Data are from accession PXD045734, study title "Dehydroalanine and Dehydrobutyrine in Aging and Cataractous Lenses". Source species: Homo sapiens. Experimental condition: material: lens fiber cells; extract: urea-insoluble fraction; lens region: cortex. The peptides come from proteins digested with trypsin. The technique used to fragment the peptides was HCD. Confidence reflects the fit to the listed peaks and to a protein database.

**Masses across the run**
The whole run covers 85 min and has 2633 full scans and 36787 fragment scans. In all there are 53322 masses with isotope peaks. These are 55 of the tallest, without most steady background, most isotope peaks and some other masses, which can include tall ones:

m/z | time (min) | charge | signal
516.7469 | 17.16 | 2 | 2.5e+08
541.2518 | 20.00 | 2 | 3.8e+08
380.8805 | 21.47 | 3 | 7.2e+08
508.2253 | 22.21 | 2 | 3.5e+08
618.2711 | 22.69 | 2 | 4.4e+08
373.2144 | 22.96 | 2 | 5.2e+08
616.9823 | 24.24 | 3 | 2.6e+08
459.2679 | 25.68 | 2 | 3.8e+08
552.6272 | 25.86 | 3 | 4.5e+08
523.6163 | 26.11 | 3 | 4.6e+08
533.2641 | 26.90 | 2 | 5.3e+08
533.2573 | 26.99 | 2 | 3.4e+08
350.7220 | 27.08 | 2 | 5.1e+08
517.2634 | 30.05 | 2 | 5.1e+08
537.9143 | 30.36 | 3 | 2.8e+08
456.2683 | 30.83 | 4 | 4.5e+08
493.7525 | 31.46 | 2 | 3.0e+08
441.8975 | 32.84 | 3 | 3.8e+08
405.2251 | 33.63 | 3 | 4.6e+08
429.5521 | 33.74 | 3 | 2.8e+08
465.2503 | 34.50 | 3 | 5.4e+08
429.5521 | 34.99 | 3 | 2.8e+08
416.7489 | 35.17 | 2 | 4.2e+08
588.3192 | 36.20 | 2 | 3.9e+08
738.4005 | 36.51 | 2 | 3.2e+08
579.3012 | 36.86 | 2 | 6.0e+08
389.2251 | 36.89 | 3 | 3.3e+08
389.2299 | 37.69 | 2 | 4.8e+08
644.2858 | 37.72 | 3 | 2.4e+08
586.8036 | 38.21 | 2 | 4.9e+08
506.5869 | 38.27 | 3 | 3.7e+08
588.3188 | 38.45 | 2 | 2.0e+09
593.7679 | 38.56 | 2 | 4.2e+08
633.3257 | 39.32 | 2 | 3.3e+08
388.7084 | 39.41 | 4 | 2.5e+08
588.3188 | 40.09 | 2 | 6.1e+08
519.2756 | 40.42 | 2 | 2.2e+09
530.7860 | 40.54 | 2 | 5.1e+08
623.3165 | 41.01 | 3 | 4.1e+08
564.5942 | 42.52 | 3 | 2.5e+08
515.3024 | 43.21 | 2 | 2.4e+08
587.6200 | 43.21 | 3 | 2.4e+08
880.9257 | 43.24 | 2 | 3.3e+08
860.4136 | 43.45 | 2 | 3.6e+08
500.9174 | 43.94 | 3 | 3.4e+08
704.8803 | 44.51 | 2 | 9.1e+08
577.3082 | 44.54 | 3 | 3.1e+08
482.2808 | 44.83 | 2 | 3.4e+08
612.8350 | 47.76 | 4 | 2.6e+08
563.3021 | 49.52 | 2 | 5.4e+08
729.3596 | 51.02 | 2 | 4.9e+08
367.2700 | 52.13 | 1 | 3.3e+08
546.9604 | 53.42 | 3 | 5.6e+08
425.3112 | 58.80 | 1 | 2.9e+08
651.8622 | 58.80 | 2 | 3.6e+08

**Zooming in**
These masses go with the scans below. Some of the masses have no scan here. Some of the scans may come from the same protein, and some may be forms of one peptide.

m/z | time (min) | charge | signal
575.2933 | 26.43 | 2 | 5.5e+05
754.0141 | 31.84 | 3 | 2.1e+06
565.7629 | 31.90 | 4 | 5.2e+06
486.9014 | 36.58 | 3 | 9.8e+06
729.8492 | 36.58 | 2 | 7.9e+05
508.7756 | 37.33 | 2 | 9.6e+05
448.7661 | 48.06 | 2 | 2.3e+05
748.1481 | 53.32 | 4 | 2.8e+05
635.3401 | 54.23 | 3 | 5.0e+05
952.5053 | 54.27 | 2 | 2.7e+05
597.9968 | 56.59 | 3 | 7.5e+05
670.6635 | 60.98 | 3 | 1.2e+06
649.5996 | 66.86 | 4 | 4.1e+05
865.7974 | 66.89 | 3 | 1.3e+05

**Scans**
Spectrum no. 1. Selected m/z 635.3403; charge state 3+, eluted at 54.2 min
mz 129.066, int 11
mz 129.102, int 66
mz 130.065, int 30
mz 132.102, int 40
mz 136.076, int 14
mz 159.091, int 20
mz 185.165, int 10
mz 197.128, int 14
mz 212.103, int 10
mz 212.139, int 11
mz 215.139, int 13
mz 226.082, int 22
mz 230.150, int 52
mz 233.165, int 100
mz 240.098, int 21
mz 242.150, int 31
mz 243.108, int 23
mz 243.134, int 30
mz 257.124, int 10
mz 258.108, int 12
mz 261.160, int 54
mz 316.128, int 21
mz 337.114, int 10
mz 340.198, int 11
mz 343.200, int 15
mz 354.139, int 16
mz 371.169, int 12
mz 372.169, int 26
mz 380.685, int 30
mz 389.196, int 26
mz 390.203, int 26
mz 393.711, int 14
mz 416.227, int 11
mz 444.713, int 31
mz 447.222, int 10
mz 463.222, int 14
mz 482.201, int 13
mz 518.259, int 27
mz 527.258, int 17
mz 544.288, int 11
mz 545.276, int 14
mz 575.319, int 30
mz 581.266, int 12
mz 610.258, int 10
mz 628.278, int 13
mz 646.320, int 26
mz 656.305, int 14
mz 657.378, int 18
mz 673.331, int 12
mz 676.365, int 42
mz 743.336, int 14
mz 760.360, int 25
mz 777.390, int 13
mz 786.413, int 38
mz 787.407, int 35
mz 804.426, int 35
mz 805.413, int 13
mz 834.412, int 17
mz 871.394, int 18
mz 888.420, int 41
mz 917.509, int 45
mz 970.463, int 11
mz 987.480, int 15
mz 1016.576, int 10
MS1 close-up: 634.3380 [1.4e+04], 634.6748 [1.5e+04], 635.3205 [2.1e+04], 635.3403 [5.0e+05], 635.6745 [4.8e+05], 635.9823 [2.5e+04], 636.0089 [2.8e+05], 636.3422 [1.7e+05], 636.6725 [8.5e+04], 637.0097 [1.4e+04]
Rank 1: FLEQQNQVLQTKWEL
Estimated confidence: 99%
Annotation: 132.102 -> y1, 159.091 -> immonium W, 212.139 -> int. TK-H2O, 230.150 -> int. TK, 233.165 -> a2, 240.098 -> int. EQ-H2O, 242.150 -> int. LQ, 243.108 -> int. QN, 243.134 -> y2-H2O, 257.124 -> int. QQ, 258.108 -> int. EQ, 261.160 -> b2, 316.128 -> int. WE, 343.200 -> int. LQT, 371.169 -> int. QQN, 390.203 -> b3, 393.711 -> y6-H2O++, 416.227 -> int. TKW, 447.222 -> y3, 518.259 -> b4, 544.288 -> int. QTKW, 575.319 -> y4, 646.320 -> b5, 676.365 -> y5, 743.336 -> b6-NH3, 760.360 -> b6, 786.413 -> y6-H2O, 804.426 -> y6, 871.394 -> b7-NH3, 888.420 -> b7, 917.509 -> y7, 970.463 -> b8-NH3, 987.480 -> b8, 1016.576 -> y8

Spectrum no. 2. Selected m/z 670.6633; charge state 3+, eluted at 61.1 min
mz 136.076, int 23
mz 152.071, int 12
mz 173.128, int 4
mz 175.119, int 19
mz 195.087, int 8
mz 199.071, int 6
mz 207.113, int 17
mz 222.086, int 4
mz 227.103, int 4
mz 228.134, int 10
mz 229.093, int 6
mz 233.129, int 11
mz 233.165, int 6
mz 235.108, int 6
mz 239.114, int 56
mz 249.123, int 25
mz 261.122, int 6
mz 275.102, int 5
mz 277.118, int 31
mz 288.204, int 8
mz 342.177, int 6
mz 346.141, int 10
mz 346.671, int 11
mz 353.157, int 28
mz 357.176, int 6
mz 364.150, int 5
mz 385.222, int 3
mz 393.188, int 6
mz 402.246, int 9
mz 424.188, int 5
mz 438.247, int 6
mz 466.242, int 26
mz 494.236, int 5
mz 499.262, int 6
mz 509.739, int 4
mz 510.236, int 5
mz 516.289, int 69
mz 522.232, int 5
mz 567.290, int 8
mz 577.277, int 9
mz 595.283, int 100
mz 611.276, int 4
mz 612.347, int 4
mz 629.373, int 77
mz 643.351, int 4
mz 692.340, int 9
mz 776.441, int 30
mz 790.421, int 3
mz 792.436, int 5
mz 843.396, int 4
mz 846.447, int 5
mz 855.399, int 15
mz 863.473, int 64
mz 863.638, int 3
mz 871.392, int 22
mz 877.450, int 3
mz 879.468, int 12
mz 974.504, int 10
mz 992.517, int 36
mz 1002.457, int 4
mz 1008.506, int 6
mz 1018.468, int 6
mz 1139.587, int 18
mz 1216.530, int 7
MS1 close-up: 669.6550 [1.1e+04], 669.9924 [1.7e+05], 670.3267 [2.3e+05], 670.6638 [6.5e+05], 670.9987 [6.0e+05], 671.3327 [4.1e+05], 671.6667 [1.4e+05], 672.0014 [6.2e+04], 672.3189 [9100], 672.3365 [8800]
Rank 1: none found

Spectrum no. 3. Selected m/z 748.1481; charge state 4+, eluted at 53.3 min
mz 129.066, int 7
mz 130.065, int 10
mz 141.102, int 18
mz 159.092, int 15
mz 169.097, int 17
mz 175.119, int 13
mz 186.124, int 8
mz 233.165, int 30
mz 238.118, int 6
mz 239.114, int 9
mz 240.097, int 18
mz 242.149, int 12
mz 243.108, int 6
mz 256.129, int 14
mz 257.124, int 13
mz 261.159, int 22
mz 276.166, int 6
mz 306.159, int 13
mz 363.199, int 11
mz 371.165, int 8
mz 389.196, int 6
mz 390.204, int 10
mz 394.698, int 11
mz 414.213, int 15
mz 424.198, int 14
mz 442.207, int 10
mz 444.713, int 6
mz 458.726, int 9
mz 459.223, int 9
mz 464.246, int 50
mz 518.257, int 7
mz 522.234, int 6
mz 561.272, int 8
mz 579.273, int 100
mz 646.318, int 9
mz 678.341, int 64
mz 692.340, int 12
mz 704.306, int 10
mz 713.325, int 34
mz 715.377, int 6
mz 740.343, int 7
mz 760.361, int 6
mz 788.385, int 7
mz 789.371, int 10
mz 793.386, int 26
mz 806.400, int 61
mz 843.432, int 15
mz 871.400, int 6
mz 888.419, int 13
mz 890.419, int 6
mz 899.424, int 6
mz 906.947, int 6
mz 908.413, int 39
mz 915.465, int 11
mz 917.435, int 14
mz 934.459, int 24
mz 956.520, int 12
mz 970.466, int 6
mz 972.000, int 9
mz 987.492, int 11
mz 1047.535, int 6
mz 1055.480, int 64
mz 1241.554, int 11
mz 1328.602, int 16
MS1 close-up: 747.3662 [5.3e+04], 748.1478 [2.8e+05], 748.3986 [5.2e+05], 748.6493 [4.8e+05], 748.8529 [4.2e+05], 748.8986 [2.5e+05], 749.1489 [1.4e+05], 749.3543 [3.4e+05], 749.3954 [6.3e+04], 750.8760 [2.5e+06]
Rank 1: FLEQQNQVLQTK[Carbamidomethyl]WELLQQVDTSTR
Estimated confidence: 50%
Not ruled out: FLEQQNQVLQTKWE[Carbamidomethyl]LLQQVDTSTR - 20%; something unlisted - 30%
Annotation (first sequence): 159.092 -> immonium W, 175.119 -> y1, 233.165 -> a2, 242.149 -> int. LQ, 243.108 -> int. QN, 257.124 -> int. QQ, 261.159 -> b2, 276.166 -> y2, 363.199 -> y3, 371.165 -> int. QQN, 390.204 -> b3, 394.698 -> y7-H2O++, 458.726 -> y8-H2O++, 459.223 -> y8-NH3++, 464.246 -> y4, 518.257 -> b4, 579.273 -> y5, 646.318 -> b5, 678.341 -> y6, 760.361 -> b6, 788.385 -> y7-H2O, 789.371 -> y7-NH3, 806.400 -> y7, 871.400 -> b7-NH3, 888.419 -> b7, 906.947 -> b14-NH3++, 915.465 -> b14++, 917.435 -> y8-NH3, 934.459 -> y8, 970.466 -> b8-NH3, 972.000 -> b15++, 987.492 -> b8, 1047.535 -> y9

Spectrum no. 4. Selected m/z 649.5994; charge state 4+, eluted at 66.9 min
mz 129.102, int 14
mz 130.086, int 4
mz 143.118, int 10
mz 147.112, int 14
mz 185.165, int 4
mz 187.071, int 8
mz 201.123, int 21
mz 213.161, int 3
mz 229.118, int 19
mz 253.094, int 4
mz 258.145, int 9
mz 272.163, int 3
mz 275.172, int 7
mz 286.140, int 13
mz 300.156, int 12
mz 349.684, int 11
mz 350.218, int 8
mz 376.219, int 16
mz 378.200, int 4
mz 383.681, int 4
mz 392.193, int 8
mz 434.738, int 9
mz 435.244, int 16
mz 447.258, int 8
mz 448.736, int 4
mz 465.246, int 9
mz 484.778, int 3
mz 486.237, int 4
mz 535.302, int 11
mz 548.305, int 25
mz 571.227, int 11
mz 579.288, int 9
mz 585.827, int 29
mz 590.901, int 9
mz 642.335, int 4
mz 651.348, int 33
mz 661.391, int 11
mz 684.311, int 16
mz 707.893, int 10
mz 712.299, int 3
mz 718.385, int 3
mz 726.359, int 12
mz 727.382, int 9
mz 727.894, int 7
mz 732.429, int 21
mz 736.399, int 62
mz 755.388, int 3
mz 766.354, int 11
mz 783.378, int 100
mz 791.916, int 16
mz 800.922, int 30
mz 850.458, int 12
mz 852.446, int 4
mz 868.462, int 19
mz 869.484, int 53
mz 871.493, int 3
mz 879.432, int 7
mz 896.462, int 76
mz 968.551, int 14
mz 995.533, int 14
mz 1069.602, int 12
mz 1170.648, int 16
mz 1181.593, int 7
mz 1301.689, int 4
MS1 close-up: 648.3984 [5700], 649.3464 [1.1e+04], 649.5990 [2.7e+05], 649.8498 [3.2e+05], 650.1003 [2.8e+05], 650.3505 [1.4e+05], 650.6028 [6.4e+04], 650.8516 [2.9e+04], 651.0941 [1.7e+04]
Rank 1: VIHDNFGIVEGLMTTVHAITATQK
Estimated confidence: 99%
Annotation: 129.102 -> y1-H2O, 130.086 -> y1-NH3, 147.112 -> y1, 185.165 -> a2, 187.071 -> int. EG, 201.123 -> int. TV, 213.161 -> b2, 229.118 -> int. VE, 253.094 -> int. HD, 258.145 -> y2-NH3, 275.172 -> y2, 286.140 -> int. VEG, 300.156 -> int. EGL, 350.218 -> b3, 376.219 -> y3, 383.681 -> b7-NH3++, 392.193 -> b7++, 435.244 -> y8++, 447.258 -> y4, 448.736 -> b8++, 465.246 -> b4, 484.778 -> y9++, 535.302 -> y10++, 548.305 -> y5, 579.288 -> b5, 585.827 -> y11++, 642.335 -> y12-H2O++, 651.348 -> y12++, 661.391 -> y6, 707.893 -> y13++, 726.359 -> b6, 727.894 -> y14-NH3++, 732.429 -> y7, 736.399 -> y14++, 755.388 -> a7, 766.354 -> b7-NH3, 783.378 -> b7, 791.916 -> y15-H2O++, 800.922 -> y15++, 850.458 -> y16++, 868.462 -> a8, 869.484 -> y8, 879.432 -> b8-NH3, 896.462 -> b8, 968.551 -> y9, 995.533 -> b9, 1069.602 -> y10, 1170.648 -> y11, 1181.593 -> b11, 1301.689 -> y12

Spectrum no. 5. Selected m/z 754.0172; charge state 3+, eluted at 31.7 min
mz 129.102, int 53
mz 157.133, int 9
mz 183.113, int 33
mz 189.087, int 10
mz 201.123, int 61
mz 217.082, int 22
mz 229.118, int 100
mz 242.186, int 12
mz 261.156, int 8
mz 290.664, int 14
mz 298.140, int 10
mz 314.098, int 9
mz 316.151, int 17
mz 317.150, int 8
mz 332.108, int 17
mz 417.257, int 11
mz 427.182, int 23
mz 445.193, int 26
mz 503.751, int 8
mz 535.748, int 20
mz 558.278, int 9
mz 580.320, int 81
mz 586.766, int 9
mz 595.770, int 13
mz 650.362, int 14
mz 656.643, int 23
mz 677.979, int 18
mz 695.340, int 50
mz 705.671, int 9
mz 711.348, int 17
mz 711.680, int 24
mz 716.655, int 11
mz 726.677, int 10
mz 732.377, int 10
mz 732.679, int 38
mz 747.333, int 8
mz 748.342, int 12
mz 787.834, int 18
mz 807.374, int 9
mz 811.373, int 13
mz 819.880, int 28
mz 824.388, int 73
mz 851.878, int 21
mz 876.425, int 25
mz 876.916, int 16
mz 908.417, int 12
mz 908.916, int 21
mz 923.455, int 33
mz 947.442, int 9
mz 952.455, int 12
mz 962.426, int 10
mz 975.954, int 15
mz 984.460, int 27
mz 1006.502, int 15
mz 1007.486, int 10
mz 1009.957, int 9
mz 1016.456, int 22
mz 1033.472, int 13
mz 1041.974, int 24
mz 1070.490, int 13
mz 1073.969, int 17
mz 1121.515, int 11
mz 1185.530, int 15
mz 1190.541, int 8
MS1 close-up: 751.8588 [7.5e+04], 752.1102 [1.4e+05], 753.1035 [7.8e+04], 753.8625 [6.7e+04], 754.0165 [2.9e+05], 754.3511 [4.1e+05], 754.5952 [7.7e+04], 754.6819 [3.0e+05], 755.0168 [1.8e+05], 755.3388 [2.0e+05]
Rank 1: LDSELKNM[Oxidation]QDM[Oxidation]VEDYRNK
Estimated confidence: 99%
Annotation: 129.102 -> y1-H2O, 189.087 -> int. SE-CO, 201.123 -> a2, 217.082 -> int. SE, 229.118 -> b2, 242.186 -> int. LK, 261.156 -> y2, 290.664 -> y4++, 298.140 -> b3-H2O, 314.098 -> int. DSE-H2O, 316.151 -> b3, 332.108 -> int. DSE, 417.257 -> y3, 427.182 -> b4-H2O, 445.193 -> b4, 503.751 -> y8-CH4SO++, 535.748 -> y8++, 558.278 -> b5, 580.320 -> y4, 586.766 -> b10-H2O++, 595.770 -> b10++, 677.979 -> y16+++, 695.340 -> y5, 732.679 -> prec-CH4SO+++, 748.342 -> prec-NH3+++, 787.834 -> y12++, 819.880 -> y13-CH4SO++, 824.388 -> y6, 851.878 -> y13++, 876.425 -> y14-CH4SO++, 908.417 -> y14++, 908.916 -> y14++ M+1, 923.455 -> y7, 947.442 -> b8, 984.460 -> y16-CH4SO++, 1016.456 -> y16++, 1041.974 -> y17-CH4SO++, 1070.490 -> y8, 1073.969 -> y17++, 1121.515 -> y9-CH4SO, 1185.530 -> y9, 1190.541 -> b10

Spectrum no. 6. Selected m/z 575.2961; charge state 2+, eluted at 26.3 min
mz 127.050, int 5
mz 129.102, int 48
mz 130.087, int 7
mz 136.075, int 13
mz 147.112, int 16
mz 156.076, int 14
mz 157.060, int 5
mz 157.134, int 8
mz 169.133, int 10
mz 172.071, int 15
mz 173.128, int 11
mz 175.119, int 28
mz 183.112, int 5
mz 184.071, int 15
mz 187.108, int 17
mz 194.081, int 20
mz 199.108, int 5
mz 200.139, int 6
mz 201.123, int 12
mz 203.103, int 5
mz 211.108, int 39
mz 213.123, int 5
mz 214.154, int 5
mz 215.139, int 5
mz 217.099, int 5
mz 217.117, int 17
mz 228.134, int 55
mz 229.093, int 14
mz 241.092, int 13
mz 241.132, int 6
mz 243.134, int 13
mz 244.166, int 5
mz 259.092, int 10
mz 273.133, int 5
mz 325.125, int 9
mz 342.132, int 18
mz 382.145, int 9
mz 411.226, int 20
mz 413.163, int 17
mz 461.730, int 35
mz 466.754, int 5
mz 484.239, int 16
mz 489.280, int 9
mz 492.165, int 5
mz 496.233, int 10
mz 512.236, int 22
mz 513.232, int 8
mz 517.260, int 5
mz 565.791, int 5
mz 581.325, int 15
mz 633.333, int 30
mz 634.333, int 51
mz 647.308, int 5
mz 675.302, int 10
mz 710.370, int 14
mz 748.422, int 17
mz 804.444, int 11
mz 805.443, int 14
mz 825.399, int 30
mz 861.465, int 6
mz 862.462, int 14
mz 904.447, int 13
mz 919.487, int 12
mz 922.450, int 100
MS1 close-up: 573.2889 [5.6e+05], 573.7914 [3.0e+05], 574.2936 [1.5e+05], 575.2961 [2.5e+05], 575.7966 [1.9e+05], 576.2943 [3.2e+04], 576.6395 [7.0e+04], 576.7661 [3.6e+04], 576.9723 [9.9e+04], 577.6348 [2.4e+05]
Rank 1: VQPN[Deamidated]EAVYTK
Estimated confidence: 99%
Annotation: 129.102 -> y1-H2O, 130.087 -> y1-NH3, 136.075 -> immonium Y, 147.112 -> y1, 200.139 -> a2, 211.108 -> b2-NH3, 228.134 -> b2, 342.132 -> int. PN[Deamidated]E, 411.226 -> y3, 413.163 -> int. PN[Deamidated]EA, 461.730 -> y8++, 512.236 -> int. PN[Deamidated]EAV, 581.325 -> y5, 675.302 -> int. PN[Deamidated]EAVY, 710.370 -> y6, 825.399 -> y7, 904.447 -> y8-H2O, 922.450 -> y8

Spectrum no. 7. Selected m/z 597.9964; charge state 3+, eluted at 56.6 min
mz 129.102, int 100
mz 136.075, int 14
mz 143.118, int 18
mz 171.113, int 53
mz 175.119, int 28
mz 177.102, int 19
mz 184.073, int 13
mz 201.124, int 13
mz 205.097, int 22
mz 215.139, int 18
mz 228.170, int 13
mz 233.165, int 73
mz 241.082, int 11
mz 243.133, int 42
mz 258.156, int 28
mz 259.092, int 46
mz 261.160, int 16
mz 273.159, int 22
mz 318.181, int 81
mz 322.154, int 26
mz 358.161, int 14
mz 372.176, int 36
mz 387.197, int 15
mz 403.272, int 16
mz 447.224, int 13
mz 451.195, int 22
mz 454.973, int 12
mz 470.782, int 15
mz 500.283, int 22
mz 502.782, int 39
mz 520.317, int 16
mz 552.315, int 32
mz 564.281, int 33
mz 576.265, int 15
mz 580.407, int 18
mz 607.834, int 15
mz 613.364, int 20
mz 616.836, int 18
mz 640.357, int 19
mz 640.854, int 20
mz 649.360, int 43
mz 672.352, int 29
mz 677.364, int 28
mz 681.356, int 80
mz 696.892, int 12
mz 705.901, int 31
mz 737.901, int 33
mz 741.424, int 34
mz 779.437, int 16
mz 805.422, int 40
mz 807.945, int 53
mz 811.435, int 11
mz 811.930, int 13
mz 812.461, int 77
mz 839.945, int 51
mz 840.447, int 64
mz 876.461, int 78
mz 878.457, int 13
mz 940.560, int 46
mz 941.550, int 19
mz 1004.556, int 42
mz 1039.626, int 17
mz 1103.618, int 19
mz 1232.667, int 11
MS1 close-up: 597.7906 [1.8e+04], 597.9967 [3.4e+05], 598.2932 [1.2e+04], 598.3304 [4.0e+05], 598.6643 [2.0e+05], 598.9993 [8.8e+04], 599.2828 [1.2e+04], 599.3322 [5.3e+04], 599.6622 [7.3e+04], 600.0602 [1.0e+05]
Rank 1: IGFIEEVKAQILEM[Oxidation]R
Estimated confidence: 99%
Annotation: 143.118 -> a2, 171.113 -> b2, 175.119 -> y1, 177.102 -> int. GF-CO, 205.097 -> int. GF, 215.139 -> int. IE-CO, 228.170 -> int. VK, 233.165 -> int. FI-CO, 241.082 -> int. EE-H2O, 243.133 -> int. IE, 258.156 -> y2-CH4SO, 259.092 -> int. EE, 261.160 -> int. FI, 318.181 -> b3, 322.154 -> y2, 358.161 -> int. EEV, 372.176 -> int. IEE, 387.197 -> y3-CH4SO, 447.224 -> int. GFIE, 451.195 -> y3, 470.782 -> y8-CH4SO++, 500.283 -> y4-CH4SO, 502.782 -> y8++, 520.317 -> y9-CH4SO++, 552.315 -> y9++, 564.281 -> y4, 607.834 -> y10-H2O++, 613.364 -> y5-CH4SO, 616.836 -> y10++, 649.360 -> y11-CH4SO++, 672.352 -> y11-H2O++, 677.364 -> y5, 681.356 -> y11++, 705.901 -> y12-CH4SO++, 737.901 -> y12++, 741.424 -> y6-CH4SO, 779.437 -> y13-CH4SO++, 805.422 -> y6, 807.945 -> y14-CH4SO++, 811.435 -> y13++, 811.930 -> y13++ M+1, 812.461 -> y7-CH4SO, 839.945 -> y14++, 840.447 -> y14++ M+1, 876.461 -> y7, 940.560 -> y8-CH4SO, 1004.556 -> y8, 1039.626 -> y9-CH4SO, 1103.618 -> y9, 1232.667 -> y10

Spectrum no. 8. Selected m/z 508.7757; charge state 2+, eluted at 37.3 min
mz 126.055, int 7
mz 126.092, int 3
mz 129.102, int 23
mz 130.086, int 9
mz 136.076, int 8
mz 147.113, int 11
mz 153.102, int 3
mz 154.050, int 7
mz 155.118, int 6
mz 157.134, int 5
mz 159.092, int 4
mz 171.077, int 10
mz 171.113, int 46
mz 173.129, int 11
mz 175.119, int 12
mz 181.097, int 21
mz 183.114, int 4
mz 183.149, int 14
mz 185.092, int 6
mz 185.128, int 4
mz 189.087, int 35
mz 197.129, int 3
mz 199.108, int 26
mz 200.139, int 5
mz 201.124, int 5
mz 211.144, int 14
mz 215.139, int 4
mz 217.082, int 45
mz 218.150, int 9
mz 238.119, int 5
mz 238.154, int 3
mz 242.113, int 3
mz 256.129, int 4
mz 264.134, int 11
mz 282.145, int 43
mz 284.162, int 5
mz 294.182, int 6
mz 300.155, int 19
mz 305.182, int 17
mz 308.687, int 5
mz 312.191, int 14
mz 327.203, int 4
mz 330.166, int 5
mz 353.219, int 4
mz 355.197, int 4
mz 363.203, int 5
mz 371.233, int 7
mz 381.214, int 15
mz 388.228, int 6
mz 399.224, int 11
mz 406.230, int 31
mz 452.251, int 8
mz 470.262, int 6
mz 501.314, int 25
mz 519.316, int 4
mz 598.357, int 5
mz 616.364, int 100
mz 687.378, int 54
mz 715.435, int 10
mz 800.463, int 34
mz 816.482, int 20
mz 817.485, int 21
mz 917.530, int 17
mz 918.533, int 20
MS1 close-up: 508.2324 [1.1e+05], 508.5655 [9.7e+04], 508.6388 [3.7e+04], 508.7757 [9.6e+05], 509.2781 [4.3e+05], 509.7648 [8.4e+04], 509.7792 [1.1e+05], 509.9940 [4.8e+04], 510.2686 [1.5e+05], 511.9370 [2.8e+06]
Rank 1: SEIADLNVR
Estimated confidence: 65%
Not ruled out: something unlisted - 35%
Annotation: 175.119 -> y1, 189.087 -> a2, 217.082 -> b2, 300.155 -> int. IAD, 327.203 -> int. LNV, 330.166 -> b3, 388.228 -> y3, 501.314 -> y4, 687.378 -> y6, 800.463 -> y7

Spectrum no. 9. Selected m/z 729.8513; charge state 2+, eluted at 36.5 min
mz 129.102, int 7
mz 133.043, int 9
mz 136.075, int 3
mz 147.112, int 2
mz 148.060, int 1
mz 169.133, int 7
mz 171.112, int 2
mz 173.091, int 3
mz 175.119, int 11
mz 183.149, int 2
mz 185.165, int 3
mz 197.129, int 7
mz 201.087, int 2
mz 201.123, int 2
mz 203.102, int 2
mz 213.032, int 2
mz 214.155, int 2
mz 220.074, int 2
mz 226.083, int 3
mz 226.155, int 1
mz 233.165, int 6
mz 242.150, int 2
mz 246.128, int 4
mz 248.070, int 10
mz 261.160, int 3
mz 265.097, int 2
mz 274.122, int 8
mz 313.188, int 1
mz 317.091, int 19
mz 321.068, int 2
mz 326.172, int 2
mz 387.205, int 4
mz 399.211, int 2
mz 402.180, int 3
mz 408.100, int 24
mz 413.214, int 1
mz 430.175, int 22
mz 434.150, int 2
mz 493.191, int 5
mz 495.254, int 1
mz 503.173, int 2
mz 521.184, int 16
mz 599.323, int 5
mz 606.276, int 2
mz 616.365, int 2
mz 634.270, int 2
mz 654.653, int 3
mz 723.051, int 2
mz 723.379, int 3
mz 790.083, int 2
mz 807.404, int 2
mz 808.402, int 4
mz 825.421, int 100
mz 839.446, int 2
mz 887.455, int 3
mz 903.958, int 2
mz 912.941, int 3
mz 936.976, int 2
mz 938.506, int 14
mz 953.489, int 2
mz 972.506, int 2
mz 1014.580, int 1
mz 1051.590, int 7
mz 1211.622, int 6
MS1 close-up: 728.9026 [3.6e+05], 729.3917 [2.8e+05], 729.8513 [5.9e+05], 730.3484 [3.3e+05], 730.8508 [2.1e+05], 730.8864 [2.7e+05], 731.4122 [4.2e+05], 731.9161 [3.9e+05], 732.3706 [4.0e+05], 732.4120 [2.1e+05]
Rank 1: SC[Carbamidomethyl]C[Carbamidomethyl]LIPQ[Deamidated]TVSHR
Estimated confidence: 98%
Annotation: 133.043 -> immonium C(cam), 175.119 -> y1, 201.123 -> int. TV, 220.074 -> a2, 246.128 -> int. C[Carbamidomethyl]L-CO, 248.070 -> b2, 274.122 -> int. C[Carbamidomethyl]L, 321.068 -> int. C[Carbamidomethyl]C[Carbamidomethyl], 387.205 -> int. C[Carbamidomethyl]LI, 399.211 -> y3, 408.100 -> b3, 413.214 -> y7++, 434.150 -> int. C[Carbamidomethyl]C[Carbamidomethyl]L, 493.191 -> a4, 503.173 -> b4-H2O, 521.184 -> b4, 599.323 -> y5, 606.276 -> a5, 634.270 -> b5, 807.404 -> y7-H2O, 808.402 -> y7-NH3, 825.421 -> y7, 938.506 -> y8, 1051.590 -> y9, 1211.622 -> y10

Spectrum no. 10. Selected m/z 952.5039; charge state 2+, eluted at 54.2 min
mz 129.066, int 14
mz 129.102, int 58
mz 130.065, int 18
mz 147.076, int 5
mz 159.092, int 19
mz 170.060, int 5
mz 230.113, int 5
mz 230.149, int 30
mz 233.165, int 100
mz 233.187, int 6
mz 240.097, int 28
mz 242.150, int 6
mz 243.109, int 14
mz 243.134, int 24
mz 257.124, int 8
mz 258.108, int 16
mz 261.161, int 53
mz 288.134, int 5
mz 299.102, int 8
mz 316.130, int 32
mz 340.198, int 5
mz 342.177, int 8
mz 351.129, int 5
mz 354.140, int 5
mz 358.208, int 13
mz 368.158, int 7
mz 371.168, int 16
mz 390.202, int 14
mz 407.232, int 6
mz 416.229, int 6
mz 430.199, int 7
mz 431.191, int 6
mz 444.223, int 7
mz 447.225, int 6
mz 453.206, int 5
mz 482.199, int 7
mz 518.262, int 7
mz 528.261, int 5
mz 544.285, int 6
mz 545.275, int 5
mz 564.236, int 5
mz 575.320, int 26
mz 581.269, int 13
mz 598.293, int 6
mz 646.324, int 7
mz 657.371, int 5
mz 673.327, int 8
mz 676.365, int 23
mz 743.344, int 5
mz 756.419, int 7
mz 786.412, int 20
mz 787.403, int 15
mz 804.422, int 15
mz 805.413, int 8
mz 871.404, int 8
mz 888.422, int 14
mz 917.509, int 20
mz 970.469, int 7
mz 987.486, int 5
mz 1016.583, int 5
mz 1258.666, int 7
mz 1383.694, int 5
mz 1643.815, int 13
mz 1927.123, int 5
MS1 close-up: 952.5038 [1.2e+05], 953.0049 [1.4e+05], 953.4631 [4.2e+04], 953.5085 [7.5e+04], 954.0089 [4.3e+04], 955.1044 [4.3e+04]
The same neutral mass as scan 1, at another charge and at about the same time. Recurring here: scan 1's b7, b8, y3, y4, y5, y6, y7 and y8.
Rank 1: FLEQQNQVLQTKWEL
Estimated confidence: 99%
Annotation: 159.092 -> immonium W, 230.113 -> int. QT, 230.149 -> int. TK, 233.165 -> a2, 240.097 -> int. EQ-H2O, 242.150 -> int. LQ, 243.109 -> int. QN, 243.134 -> y2-H2O, 257.124 -> int. QQ, 258.108 -> int. EQ, 261.161 -> b2, 288.134 -> int. WE-CO, 316.130 -> int. WE, 340.198 -> int. QTK-H2O, 342.177 -> int. NQV, 358.208 -> int. QTK, 371.168 -> int. QQN, 390.202 -> b3, 416.229 -> int. TKW, 444.223 -> int. KWE, 447.225 -> y3, 518.262 -> b4, 544.285 -> int. QTKW, 545.275 -> int. TKWE, 575.320 -> y4, 646.324 -> b5, 676.365 -> y5, 743.344 -> b6-NH3, 786.412 -> y6-H2O, 787.403 -> y6-NH3, 804.422 -> y6, 871.404 -> b7-NH3, 888.422 -> b7, 917.509 -> y7, 970.469 -> b8-NH3, 987.486 -> b8, 1016.583 -> y8, 1258.666 -> y10, 1643.815 -> y13

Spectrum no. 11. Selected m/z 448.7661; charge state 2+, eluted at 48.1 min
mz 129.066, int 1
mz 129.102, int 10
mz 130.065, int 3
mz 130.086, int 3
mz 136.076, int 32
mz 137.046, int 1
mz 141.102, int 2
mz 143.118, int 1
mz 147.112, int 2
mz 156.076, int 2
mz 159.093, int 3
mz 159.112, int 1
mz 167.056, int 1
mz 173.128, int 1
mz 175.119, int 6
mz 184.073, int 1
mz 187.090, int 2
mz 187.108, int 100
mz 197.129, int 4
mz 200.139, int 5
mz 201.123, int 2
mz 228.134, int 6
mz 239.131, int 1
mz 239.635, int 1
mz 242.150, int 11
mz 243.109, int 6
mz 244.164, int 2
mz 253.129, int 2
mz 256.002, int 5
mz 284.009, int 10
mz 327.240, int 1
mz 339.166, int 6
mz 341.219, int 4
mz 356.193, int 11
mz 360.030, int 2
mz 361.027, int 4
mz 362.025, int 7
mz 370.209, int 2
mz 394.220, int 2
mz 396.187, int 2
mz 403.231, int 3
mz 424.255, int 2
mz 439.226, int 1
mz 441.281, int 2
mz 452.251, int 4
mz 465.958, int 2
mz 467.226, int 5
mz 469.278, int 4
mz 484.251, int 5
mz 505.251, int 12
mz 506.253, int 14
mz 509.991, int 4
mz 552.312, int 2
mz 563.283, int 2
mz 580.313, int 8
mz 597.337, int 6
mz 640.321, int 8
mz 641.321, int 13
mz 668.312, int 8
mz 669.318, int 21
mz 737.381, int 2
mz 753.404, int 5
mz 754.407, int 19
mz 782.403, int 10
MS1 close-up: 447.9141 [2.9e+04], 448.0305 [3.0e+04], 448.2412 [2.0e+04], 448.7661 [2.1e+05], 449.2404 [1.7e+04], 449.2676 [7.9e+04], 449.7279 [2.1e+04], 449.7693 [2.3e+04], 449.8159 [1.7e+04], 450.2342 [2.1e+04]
Rank 1: GALQNIIPA
Estimated confidence: 99%
Annotation: 129.066 -> b2, 187.108 -> y2, 242.150 -> b3, 341.219 -> int. NII, 356.193 -> int. LQN, 370.209 -> b4, 467.226 -> b5-NH3, 469.278 -> int. LQNI, 484.251 -> b5, 580.313 -> b6-NH3, 597.337 -> b6

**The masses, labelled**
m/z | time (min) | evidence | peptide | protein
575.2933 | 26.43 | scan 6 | VQPN[Deamidated]EAVYTK | G6PD
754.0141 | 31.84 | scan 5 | LDSELKNM[Oxidation]QDM[Oxidation]VEDYRNK | KRT1 (or a close relative), a contaminant
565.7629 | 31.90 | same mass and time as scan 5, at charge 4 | LDSELKNM[Oxidation]QDM[Oxidation]VEDYRNK | KRT1 (or a close relative), a contaminant
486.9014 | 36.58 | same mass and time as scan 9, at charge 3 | SC[Carbamidomethyl]C[Carbamidomethyl]LIPQ[Deamidated]TVSHR | CRYGC
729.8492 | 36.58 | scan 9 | SC[Carbamidomethyl]C[Carbamidomethyl]LIPQ[Deamidated]TVSHR | CRYGC
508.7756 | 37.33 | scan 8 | SEIADLNVR (uncertain) | KRT80 (or a close relative), a contaminant, if the peptide is right
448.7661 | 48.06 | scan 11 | GALQNIIPA | GAPDH
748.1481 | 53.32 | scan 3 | FLEQQNQVLQTK[Carbamidomethyl]WELLQQVDTSTR (only a guess) | KRT1 (or a close relative), a contaminant, if the peptide is right
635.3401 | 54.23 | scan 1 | FLEQQNQVLQTKWEL | KRT1 (or a close relative), a contaminant
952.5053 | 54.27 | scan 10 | FLEQQNQVLQTKWEL | KRT1 (or a close relative), a contaminant
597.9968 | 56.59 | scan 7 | IGFIEEVKAQILEM[Oxidation]R | SERPINB12
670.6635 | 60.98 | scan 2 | unknown | -
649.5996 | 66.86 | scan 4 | VIHDNFGIVEGLMTTVHAITATQK | GAPDH
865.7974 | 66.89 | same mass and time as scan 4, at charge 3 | VIHDNFGIVEGLMTTVHAITATQK | GAPDH

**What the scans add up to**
- Scans 1, 5 and 10: 2 peptides of Keratin, type II cytoskeletal 1 (KRT1, P04264), a common contaminant. These scans cover residues 200-214 and 252-269 of its 644 residues. 1 of the peptides could also come from a close relative. Scan 3 may belong here too.
- Scans 4 and 11: 2 peptides of Glyceraldehyde-3-phosphate dehydrogenase (GAPDH, P04406). These scans cover residues 163-186 and 201-209 of its 335 residues.